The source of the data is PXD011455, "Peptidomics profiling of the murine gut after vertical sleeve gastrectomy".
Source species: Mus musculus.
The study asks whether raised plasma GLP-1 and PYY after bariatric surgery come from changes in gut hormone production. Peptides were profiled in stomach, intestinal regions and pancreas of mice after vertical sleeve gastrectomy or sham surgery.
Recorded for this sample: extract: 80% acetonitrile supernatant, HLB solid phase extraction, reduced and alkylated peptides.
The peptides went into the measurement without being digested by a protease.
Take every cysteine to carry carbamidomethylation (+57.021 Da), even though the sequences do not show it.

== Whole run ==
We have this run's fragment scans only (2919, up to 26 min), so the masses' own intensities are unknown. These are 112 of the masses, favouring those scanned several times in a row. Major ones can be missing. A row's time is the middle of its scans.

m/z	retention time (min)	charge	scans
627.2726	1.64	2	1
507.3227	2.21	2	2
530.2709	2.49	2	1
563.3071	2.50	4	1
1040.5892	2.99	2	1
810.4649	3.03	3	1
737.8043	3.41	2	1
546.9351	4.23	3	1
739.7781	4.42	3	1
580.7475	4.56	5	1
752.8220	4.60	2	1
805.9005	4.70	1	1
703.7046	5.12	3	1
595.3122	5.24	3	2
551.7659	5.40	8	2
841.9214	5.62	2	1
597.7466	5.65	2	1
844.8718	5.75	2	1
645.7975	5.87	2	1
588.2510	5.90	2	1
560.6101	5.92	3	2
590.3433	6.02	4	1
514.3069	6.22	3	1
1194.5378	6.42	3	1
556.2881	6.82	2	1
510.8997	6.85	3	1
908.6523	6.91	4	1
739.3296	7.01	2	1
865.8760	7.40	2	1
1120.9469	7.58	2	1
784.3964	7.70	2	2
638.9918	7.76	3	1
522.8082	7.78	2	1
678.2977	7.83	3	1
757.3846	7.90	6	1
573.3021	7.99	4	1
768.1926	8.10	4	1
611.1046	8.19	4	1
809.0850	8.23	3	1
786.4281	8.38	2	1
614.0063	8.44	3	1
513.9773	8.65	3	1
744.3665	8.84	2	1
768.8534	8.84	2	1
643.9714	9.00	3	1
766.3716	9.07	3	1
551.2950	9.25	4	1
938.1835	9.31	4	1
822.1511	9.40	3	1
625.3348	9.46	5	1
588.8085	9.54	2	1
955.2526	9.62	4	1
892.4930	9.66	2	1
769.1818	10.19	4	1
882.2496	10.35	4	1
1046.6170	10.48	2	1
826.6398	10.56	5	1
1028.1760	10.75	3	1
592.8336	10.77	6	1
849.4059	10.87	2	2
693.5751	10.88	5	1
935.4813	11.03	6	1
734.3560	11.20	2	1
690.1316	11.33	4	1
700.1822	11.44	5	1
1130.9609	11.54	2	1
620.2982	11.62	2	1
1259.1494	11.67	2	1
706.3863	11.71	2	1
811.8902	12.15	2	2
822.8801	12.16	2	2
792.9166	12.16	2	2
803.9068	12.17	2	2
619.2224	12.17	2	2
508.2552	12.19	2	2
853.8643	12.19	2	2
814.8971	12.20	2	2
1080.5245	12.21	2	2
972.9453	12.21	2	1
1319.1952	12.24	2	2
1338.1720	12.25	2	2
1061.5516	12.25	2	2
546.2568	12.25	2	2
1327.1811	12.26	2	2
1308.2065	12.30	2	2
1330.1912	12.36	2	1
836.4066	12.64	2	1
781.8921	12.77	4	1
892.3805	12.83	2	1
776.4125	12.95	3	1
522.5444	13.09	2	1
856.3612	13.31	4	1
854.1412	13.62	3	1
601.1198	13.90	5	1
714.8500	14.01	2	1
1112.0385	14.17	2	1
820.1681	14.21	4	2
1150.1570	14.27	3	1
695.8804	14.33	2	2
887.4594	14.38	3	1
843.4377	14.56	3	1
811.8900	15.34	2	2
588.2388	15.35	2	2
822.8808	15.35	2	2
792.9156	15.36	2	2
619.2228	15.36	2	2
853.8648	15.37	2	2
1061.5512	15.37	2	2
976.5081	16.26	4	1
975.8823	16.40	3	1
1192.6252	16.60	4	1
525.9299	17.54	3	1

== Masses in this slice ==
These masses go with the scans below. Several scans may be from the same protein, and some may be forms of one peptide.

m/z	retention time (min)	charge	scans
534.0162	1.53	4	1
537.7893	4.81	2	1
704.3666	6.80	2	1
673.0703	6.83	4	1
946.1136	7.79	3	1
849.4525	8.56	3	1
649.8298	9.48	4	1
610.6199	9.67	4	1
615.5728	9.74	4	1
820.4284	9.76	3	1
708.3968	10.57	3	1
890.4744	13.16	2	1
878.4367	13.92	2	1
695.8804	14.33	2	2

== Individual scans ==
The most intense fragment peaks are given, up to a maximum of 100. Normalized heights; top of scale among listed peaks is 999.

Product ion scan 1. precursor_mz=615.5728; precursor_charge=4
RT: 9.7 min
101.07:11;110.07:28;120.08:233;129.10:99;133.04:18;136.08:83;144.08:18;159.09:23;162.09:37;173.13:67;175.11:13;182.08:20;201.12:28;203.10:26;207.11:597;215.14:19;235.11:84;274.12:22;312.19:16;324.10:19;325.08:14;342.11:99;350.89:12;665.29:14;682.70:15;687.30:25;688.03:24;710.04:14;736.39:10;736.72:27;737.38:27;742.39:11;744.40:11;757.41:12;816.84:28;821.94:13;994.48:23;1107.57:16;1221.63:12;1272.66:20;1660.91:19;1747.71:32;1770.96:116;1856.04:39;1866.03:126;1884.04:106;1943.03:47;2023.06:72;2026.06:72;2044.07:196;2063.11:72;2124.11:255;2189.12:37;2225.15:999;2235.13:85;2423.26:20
Shortlist:
* SFTTTAEREIVRDIKEKLCY (90%)
Peaks accounted for: 182.08 is y1; 342.11 is y2; 2023.06 is y16; 2124.11 is y17; 2225.15 is y18; 742.39 is y18+++; 235.11 is b2; 324.10 is y2-H2O; 207.11 is a2; 175.11 is internal-TT-CO; 203.10 is internal-TT; 274.12 is internal-LC; 120.08 is Imm-F; 133.04 is Imm-C(cam); 136.08 is Imm-Y

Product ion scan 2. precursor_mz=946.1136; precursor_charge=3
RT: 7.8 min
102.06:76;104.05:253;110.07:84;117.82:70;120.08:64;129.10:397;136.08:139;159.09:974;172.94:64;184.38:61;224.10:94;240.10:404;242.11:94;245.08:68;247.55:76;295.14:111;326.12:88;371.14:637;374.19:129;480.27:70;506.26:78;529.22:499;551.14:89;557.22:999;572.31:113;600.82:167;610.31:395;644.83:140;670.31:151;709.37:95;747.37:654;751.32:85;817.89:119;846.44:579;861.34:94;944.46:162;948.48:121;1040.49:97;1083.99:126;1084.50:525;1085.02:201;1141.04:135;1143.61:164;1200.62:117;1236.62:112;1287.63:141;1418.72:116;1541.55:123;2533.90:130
Shortlist:
* [-17.0265]-QQMWISKQEYDESGPSIVHRKCF (99%)
Peaks accounted for: 326.12 is y2; 610.31 is y4; 747.37 is y5; 374.19 is y5++; 846.44 is y6; 480.27 is y7++; 1143.61 is y9; 572.31 is y9++; 1200.62 is y10; 600.82 is y10++; 1040.49 is y17++; 1083.99 is y18++; 240.10 is b2; 371.14 is b3; 557.22 is b4; 670.31 is b5; 529.22 is a4; 224.10 is internal-SGP-H2O; 242.11 is internal-SGP; 245.08 is internal-DE; 102.06 is Imm-E; 104.05 is Imm-M; 110.07 is Imm-H; 120.08 is Imm-F; 136.08 is Imm-Y; 159.09 is Imm-W

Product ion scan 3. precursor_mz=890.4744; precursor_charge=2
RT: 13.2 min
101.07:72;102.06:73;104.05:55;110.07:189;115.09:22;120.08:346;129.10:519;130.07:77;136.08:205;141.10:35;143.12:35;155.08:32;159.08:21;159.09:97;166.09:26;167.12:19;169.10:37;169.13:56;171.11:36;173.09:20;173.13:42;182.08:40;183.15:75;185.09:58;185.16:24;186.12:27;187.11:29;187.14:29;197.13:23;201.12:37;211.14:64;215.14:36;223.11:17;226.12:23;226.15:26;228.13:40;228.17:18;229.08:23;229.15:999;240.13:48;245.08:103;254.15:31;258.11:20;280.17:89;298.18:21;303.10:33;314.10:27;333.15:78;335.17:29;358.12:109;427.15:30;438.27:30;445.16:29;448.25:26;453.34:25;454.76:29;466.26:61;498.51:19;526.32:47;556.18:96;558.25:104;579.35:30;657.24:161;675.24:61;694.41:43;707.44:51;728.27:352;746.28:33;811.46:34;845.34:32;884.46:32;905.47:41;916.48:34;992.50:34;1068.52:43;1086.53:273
Shortlist:
* [+42.0106]-ADESETAVKLPAPSLPL (99%)
Peaks accounted for: 229.15 is y2; 526.32 is y5; 694.41 is y7; 229.08 is b2; 358.12 is b3; 445.16 is b4; 675.24 is b6; 746.28 is b7; 845.34 is b8; 1086.53 is b10; 211.14 is y2-H2O; 579.35 is y6-H2O; 427.15 is b4-H2O; 556.18 is b5-H2O; 657.24 is b6-H2O; 728.27 is b7-H2O; 1068.52 is b10-H2O; 280.17 is internal-PSL-H2O; 298.18 is internal-PSL; 466.26 is internal-PAPSL; 102.06 is Imm-E

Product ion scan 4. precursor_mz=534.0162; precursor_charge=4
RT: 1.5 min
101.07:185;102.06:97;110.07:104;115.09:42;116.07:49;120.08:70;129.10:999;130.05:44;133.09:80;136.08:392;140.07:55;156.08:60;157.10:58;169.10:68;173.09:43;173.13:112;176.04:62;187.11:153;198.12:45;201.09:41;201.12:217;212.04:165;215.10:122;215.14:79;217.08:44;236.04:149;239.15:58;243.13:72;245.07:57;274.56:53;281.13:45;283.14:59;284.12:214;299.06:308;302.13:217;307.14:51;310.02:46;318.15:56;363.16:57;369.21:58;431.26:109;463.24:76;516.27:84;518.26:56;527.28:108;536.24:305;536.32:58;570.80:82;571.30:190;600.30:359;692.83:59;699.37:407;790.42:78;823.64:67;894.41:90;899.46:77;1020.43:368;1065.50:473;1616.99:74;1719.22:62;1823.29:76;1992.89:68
Shortlist:
* ISKQEYDESGPSIVHRKC (90%)
Peaks accounted for: 307.14 is y2; 463.24 is y3; 600.30 is y4; 699.37 is y5; 527.28 is y9++; 570.80 is y10++; 692.83 is y12++; 201.12 is b2; 894.41 is y15-NH3++; 173.13 is a2; 101.07 is Imm-Q; 102.06 is Imm-E; 110.07 is Imm-H; 136.08 is Imm-Y

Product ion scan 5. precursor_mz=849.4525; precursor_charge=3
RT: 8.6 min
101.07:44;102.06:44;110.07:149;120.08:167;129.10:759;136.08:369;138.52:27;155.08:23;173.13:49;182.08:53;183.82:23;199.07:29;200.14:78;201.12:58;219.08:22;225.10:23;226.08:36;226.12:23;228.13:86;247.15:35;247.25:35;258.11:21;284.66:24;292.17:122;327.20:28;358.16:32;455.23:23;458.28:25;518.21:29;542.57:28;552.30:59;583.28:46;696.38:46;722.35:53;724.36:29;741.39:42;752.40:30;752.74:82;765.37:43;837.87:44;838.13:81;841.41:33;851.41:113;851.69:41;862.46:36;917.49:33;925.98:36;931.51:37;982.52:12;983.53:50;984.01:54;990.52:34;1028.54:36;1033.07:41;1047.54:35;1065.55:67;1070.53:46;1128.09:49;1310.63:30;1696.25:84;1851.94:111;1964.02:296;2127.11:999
Shortlist:
* GAYKYIQELWRKKQSDVMRF (90%)
Peaks accounted for: 552.30 is y4; 925.98 is y14++; 1964.02 is y15; 982.52 is y15++; 2127.11 is y16; 1128.09 is y17++; 752.40 is y17+++; 583.28 is b5; 696.38 is b6; 1047.54 is b17++; 917.49 is y14-NH3++; 931.51 is b15-H2O++; 101.07 is a2; 292.17 is internal-YK; 455.23 is internal-YKY; 102.06 is Imm-E; 120.08 is Imm-F; 136.08 is Imm-Y

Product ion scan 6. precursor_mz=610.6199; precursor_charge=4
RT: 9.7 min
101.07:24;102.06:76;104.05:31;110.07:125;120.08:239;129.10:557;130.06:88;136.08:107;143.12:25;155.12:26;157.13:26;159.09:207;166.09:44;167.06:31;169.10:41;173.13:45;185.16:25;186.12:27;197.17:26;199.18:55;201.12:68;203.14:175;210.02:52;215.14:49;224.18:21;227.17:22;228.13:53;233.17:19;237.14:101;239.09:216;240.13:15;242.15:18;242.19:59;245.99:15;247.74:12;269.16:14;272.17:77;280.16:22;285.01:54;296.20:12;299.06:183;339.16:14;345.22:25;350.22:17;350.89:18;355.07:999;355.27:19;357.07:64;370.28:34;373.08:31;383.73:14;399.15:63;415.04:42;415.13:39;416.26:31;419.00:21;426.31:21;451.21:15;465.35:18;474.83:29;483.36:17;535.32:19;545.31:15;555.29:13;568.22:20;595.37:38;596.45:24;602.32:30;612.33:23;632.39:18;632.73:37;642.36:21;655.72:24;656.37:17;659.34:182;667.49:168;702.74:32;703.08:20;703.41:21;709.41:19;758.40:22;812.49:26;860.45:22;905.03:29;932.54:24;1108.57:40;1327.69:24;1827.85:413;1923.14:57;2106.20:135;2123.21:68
Shortlist:
* KIKIIAPPERKYSVWIGGSILA (90%)
Peaks accounted for: 203.14 is y2; 242.19 is b2; 370.28 is b3; 483.36 is b4; 596.45 is b5; 667.49 is b6; 812.49 is b14++; 1923.14 is b16; 224.18 is b2-H2O; 465.35 is b4-H2O; 102.06 is Imm-E; 136.08 is Imm-Y; 159.09 is Imm-W

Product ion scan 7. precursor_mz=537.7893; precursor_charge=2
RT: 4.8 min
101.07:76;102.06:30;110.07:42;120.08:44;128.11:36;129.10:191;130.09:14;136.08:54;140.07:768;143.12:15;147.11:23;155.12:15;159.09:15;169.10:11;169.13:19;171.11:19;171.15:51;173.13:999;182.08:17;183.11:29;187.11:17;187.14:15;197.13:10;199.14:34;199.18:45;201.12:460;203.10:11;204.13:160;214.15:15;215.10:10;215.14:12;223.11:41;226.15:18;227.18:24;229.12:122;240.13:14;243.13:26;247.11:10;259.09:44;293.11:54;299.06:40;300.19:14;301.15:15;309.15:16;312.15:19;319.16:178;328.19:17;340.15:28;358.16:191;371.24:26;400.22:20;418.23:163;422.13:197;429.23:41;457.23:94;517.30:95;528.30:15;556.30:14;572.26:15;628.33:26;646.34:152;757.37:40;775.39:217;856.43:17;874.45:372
Shortlist:
* TVVEEVVDGK (99%)
Peaks accounted for: 147.11 is y1; 204.13 is y2; 319.16 is y3; 418.23 is y4; 517.30 is y5; 646.34 is y6; 775.39 is y7; 874.45 is y8; 201.12 is b2; 300.19 is b3; 429.23 is b4; 129.10 is y1-H2O; 130.09 is y1-NH3; 187.11 is y2-NH3; 301.15 is y3-H2O; 400.22 is y4-H2O; 628.33 is y6-H2O; 757.37 is y7-H2O; 856.43 is y8-H2O; 183.11 is b2-H2O; 173.13 is a2; 171.15 is internal-VV-CO; 199.14 is internal-VV; 215.10 is internal-VD; 229.12 is internal-VE; 259.09 is internal-EE; 328.19 is internal-VVE; 340.15 is internal-VEE-H2O; 358.16 is internal-VEE; 457.23 is internal-VVEE; 102.06 is Imm-E

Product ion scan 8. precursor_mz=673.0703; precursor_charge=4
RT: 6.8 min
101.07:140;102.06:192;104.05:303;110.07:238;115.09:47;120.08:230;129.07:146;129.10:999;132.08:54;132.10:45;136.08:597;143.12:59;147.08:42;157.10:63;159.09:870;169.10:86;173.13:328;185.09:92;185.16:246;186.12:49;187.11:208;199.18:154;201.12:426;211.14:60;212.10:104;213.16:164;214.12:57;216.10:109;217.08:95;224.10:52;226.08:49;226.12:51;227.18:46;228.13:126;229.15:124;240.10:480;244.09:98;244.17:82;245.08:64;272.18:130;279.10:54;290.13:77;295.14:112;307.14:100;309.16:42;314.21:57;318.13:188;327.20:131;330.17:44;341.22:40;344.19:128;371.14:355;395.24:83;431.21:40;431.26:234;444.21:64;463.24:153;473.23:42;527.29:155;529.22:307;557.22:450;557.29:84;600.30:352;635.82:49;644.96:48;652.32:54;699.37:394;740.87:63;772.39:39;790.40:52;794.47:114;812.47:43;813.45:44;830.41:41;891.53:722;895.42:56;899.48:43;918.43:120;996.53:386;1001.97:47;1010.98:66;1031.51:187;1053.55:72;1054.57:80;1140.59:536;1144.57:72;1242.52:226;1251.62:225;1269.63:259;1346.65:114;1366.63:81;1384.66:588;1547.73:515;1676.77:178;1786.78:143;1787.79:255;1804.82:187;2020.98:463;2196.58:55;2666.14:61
Against scan 2, the neutral mass is about 147.07 Da lighter. The peaks in common include that scan's b2, b3 and b4. Moved by the same mass: that scan's y4 to 463.24 (y3 here), y5 to 600.30 (y4 here), y6 to 699.37 (y5 here), y9 to 996.53 (y8 here), y10 to 1053.55 (y9 here).
Shortlist:
* [-17.0265]-QQMWISKQEYDESGPSIVHRKC (99%)
Peaks accounted for: 307.14 is y2; 463.24 is y3; 600.30 is y4; 699.37 is y5; 899.48 is y7; 996.53 is y8; 1053.55 is y9; 527.29 is y9++; 1140.59 is y10; 1269.63 is y11; 1384.66 is y12; 1547.73 is y13; 1676.77 is y14; 1804.82 is y15; 240.10 is b2; 371.14 is b3; 557.22 is b4; 1251.62 is y11-H2O; 1787.79 is y15-NH3; 1001.97 is y17-NH3++; 212.10 is a2; 529.22 is a4; 157.10 is internal-PS-CO; 173.13 is internal-IS-CO; 185.09 is internal-PS; 185.16 is internal-IV-CO; 201.12 is internal-IS; 213.16 is internal-IV; 217.08 is internal-ES; 245.08 is internal-DE; 279.10 is internal-YD; 290.13 is internal-MW-CO; 318.13 is internal-MW; 344.19 is internal-SKQ; 431.21 is internal-MWI; 473.23 is internal-SKQE; 101.07 is Imm-Q; 102.06 is Imm-E; 104.05 is Imm-M; 110.07 is Imm-H; 136.08 is Imm-Y; 159.09 is Imm-W

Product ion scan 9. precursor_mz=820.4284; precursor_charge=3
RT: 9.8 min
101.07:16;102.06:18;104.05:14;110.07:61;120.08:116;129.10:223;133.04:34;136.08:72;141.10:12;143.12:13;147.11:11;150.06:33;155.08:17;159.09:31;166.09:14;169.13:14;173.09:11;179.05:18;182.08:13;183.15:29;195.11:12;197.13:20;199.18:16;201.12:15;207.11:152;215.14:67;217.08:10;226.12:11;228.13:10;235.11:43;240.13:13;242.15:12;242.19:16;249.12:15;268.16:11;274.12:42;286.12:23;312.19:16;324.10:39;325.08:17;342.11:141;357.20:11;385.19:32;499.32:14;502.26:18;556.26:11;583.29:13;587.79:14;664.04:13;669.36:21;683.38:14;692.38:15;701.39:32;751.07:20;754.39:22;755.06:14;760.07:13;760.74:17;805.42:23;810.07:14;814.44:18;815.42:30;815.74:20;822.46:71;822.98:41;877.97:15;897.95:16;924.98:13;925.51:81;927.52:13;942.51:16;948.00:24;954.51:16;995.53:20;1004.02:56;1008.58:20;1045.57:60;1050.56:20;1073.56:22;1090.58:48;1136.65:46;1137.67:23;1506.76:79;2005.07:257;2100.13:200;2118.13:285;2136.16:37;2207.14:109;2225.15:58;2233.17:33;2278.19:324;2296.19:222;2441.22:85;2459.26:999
Same neutral mass as scan 1, at another charge and at about the same time. Shared peaks include that scan's b2, y1, y2 and y18.
Shortlist:
* SFTTTAEREIVRDIKEKLCY (90%)
Peaks accounted for: 182.08 is y1; 342.11 is y2; 583.29 is y4; 2225.15 is y18; 235.11 is b2; 1506.76 is b13; 2005.07 is b17; 2118.13 is b18; 2278.19 is b19; 324.10 is y2-H2O; 2207.14 is y18-H2O; 2100.13 is b18-H2O; 1050.56 is b18-H2O++; 207.11 is a2; 2459.26 is parent; 499.32 is internal-IKEK; 102.06 is Imm-E; 120.08 is Imm-F; 133.04 is Imm-C(cam); 136.08 is Imm-Y

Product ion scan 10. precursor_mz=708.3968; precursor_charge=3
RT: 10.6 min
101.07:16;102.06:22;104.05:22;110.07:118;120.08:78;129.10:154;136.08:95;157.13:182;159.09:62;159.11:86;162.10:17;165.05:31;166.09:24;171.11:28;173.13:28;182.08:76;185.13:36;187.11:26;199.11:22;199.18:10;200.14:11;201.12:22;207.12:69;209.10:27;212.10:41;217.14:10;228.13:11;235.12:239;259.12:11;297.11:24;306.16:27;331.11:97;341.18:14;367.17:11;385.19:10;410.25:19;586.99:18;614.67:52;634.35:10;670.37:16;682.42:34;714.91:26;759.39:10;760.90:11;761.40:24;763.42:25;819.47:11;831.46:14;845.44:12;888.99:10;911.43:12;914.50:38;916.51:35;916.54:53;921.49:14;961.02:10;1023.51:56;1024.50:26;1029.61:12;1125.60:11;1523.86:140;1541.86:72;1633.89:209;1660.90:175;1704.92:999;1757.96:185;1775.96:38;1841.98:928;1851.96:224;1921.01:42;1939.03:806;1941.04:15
Shortlist:
* ALPHAILRLDLAGRDLTDY (90%)
Peaks accounted for: 182.08 is y1; 297.11 is y2; 1023.51 is y9; 1633.89 is y14; 1704.92 is y15; 1841.98 is y16; 921.49 is y16++; 614.67 is y16+++; 1939.03 is y17; 185.13 is b2; 961.02 is y17-H2O++; 157.13 is a2; 207.12 is internal-PH-CO; 209.10 is internal-HA; 235.12 is internal-PH; 306.16 is internal-PHA; 110.07 is Imm-H; 136.08 is Imm-Y

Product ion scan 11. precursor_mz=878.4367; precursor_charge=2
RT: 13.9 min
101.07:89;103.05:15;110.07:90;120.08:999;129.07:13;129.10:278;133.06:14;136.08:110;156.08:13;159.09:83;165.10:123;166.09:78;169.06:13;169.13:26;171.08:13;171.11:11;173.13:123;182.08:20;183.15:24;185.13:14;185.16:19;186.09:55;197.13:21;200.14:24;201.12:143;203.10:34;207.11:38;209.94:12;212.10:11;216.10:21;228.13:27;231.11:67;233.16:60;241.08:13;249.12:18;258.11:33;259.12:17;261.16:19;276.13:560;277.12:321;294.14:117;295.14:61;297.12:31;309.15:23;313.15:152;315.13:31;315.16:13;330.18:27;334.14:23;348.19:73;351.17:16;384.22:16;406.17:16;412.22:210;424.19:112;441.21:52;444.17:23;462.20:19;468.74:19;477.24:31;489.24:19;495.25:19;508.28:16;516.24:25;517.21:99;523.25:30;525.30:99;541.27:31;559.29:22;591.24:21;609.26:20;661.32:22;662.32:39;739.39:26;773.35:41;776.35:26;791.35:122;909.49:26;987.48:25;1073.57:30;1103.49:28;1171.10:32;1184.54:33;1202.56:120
Shortlist:
* SIFEGQEPSQVIFQF (99%)
Peaks accounted for: 166.09 is y1; 294.14 is y2; 441.21 is y3; 201.12 is b2; 348.19 is b3; 477.24 is b4; 662.32 is b6; 791.35 is b7; 1103.49 is b10; 1202.56 is b11; 276.13 is y2-H2O; 277.12 is y2-NH3; 424.19 is y3-NH3; 330.18 is b3-H2O; 516.24 is b5-H2O; 773.35 is b7-H2O; 173.13 is a2; 186.09 is internal-GQ; 200.14 is internal-QV-CO; 216.10 is internal-SQ; 228.13 is internal-QV; 233.16 is internal-IF-CO; 258.11 is internal-QE; 261.16 is internal-IF; 295.14 is internal-PSQ-H2O; 297.12 is internal-EGQ-H2O; 313.15 is internal-PSQ; 315.13 is internal-EGQ; 315.16 is internal-SQV; 412.22 is internal-PSQV; 444.17 is internal-EGQE; 462.20 is internal-FEGQ; 525.30 is internal-PSQVI; 120.08 is Imm-F

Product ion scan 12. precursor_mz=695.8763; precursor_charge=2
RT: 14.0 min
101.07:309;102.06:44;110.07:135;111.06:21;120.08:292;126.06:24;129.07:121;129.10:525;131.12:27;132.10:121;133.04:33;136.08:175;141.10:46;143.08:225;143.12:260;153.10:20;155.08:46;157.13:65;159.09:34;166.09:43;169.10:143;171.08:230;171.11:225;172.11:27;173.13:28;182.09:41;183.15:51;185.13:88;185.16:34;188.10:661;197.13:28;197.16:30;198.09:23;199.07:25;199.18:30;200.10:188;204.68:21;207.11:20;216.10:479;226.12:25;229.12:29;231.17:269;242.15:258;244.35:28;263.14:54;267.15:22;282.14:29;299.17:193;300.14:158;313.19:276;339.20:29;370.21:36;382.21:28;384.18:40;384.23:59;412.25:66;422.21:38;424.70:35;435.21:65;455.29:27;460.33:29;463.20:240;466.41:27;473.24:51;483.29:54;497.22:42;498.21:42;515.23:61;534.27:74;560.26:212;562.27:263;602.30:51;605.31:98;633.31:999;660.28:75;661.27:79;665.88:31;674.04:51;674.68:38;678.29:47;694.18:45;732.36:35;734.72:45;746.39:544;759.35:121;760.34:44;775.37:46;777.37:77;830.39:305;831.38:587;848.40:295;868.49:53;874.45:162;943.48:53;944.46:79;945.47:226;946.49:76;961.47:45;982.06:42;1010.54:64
Shortlist:
* NTPAMYVAIQAVL (99%)
Peaks accounted for: 132.10 is y1; 231.17 is y2; 216.10 is b2; 384.18 is b4; 515.23 is b5; 678.29 is b6; 777.37 is b7; 848.40 is b8; 961.47 is b9; 412.25 is y4-H2O; 198.09 is b2-H2O; 199.07 is b2-NH3; 497.22 is b5-H2O; 498.21 is b5-NH3; 660.28 is b6-H2O; 661.27 is b6-NH3; 759.35 is b7-H2O; 760.34 is b7-NH3; 830.39 is b8-H2O; 831.38 is b8-NH3; 943.48 is b9-H2O; 944.46 is b9-NH3; 188.10 is a2; 299.17 is internal-QAV; 300.14 is internal-PAM; 313.19 is internal-AIQ; 384.23 is internal-AIQA; 463.20 is internal-PAMY; 562.27 is internal-PAMYV; 633.31 is internal-PAMYVA; 101.07 is Imm-Q; 136.08 is Imm-Y

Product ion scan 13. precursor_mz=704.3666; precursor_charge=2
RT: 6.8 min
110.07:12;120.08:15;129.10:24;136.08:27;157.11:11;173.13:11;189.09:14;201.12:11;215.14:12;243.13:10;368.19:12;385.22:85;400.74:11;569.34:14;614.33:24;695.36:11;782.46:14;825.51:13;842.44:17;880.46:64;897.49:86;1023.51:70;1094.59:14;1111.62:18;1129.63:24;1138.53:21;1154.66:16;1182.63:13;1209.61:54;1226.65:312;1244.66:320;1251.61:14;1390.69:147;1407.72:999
Shortlist:
* RLDLAGRDLTDY (99%)
Peaks accounted for: 1023.51 is y9; 1138.53 is y10; 1251.61 is y11; 385.22 is b3; 569.34 is b5; 782.46 is b7; 897.49 is b8; 1111.62 is b10; 1226.65 is b11; 368.19 is b3-NH3; 880.46 is b8-NH3; 1094.59 is b10-NH3; 1209.61 is b11-NH3; 695.36 is parent-H2O++; 1407.72 is parent; 136.08 is Imm-Y

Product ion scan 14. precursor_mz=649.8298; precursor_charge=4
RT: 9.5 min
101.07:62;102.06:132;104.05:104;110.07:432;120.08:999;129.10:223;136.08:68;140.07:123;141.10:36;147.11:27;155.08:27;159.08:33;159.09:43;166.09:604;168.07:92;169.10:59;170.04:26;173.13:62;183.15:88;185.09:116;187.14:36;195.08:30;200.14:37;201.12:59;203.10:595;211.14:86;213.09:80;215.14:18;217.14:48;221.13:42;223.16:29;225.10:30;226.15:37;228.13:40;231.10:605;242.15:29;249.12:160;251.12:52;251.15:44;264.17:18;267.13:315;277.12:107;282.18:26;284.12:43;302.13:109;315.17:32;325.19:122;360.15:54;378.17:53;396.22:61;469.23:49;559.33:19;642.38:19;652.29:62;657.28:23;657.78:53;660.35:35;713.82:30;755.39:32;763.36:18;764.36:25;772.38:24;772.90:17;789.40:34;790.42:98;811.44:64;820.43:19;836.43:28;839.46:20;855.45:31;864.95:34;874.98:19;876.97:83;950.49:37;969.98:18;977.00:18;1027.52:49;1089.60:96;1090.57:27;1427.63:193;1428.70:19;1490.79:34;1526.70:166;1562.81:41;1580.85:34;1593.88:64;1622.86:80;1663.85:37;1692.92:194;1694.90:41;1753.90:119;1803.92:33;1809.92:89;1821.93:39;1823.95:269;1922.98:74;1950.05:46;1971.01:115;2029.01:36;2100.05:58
Shortlist:
* TEAPLNPKANREKMTQIMFETF (90%)
Peaks accounted for: 166.09 is y1; 267.13 is y2; 789.40 is y20+++; 231.10 is b2; 302.13 is b3; 1809.92 is b16; 1922.98 is b17; 1027.52 is b18++; 249.12 is y2-H2O; 378.17 is y3-H2O; 977.00 is y16-H2O++; 213.09 is b2-H2O; 284.12 is b3-H2O; 1562.81 is b14-H2O; 1663.85 is b15-H2O; 203.10 is a2; 141.10 is internal-AP-CO; 169.10 is internal-AP; 183.15 is internal-PL-CO; 200.14 is internal-KA; 211.14 is internal-PL; 226.15 is internal-PK; 228.13 is internal-LN; 242.15 is internal-QI; 277.12 is internal-FE; 282.18 is internal-APL; 325.19 is internal-PLN; 396.22 is internal-APLN; 101.07 is Imm-Q; 102.06 is Imm-E; 104.05 is Imm-M; 120.08 is Imm-F

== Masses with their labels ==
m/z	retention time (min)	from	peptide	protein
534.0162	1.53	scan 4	ISKQEYDESGPSIVHRKC	Actb (or a close relative)
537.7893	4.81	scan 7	TVVEEVVDGK	Krt20 (or a close relative)
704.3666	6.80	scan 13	RLDLAGRDLTDY	Actb (or a close relative)
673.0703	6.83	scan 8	[-17.0265]-QQMWISKQEYDESGPSIVHRKC	Actb (or a close relative)
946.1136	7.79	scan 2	[-17.0265]-QQMWISKQEYDESGPSIVHRKCF	Actb (or a close relative)
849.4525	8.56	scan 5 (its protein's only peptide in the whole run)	GAYKYIQELWRKKQSDVMRF	Rpl15 (rests on one peptide)
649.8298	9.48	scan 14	TEAPLNPKANREKMTQIMFETF	Actb (or a close relative)
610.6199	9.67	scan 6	KIKIIAPPERKYSVWIGGSILA	Actb (or a close relative)
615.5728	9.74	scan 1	SFTTTAEREIVRDIKEKLCY	Actb (or a close relative)
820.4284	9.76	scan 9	SFTTTAEREIVRDIKEKLCY	Actb (or a close relative)
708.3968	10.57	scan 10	ALPHAILRLDLAGRDLTDY	Actb (or a close relative)
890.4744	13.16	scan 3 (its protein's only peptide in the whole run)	[+42.0106]-ADESETAVKLPAPSLPL	Nmt1 (rests on one peptide)
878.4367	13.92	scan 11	SIFEGQEPSQVIFQF	Cdh17
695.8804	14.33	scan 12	NTPAMYVAIQAVL	Actb (or a close relative)

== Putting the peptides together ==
- Scans 1, 2, 4, 6, 8, 9, 10, 12, 13 and 14: 9 peptides of Actin, cytoplasmic 1 (Actb, P60710). These scans cover residues 106-140, 170-188, 199-218, 326-347 and 353-375 of its 375 residues. Each could also come from a close relative.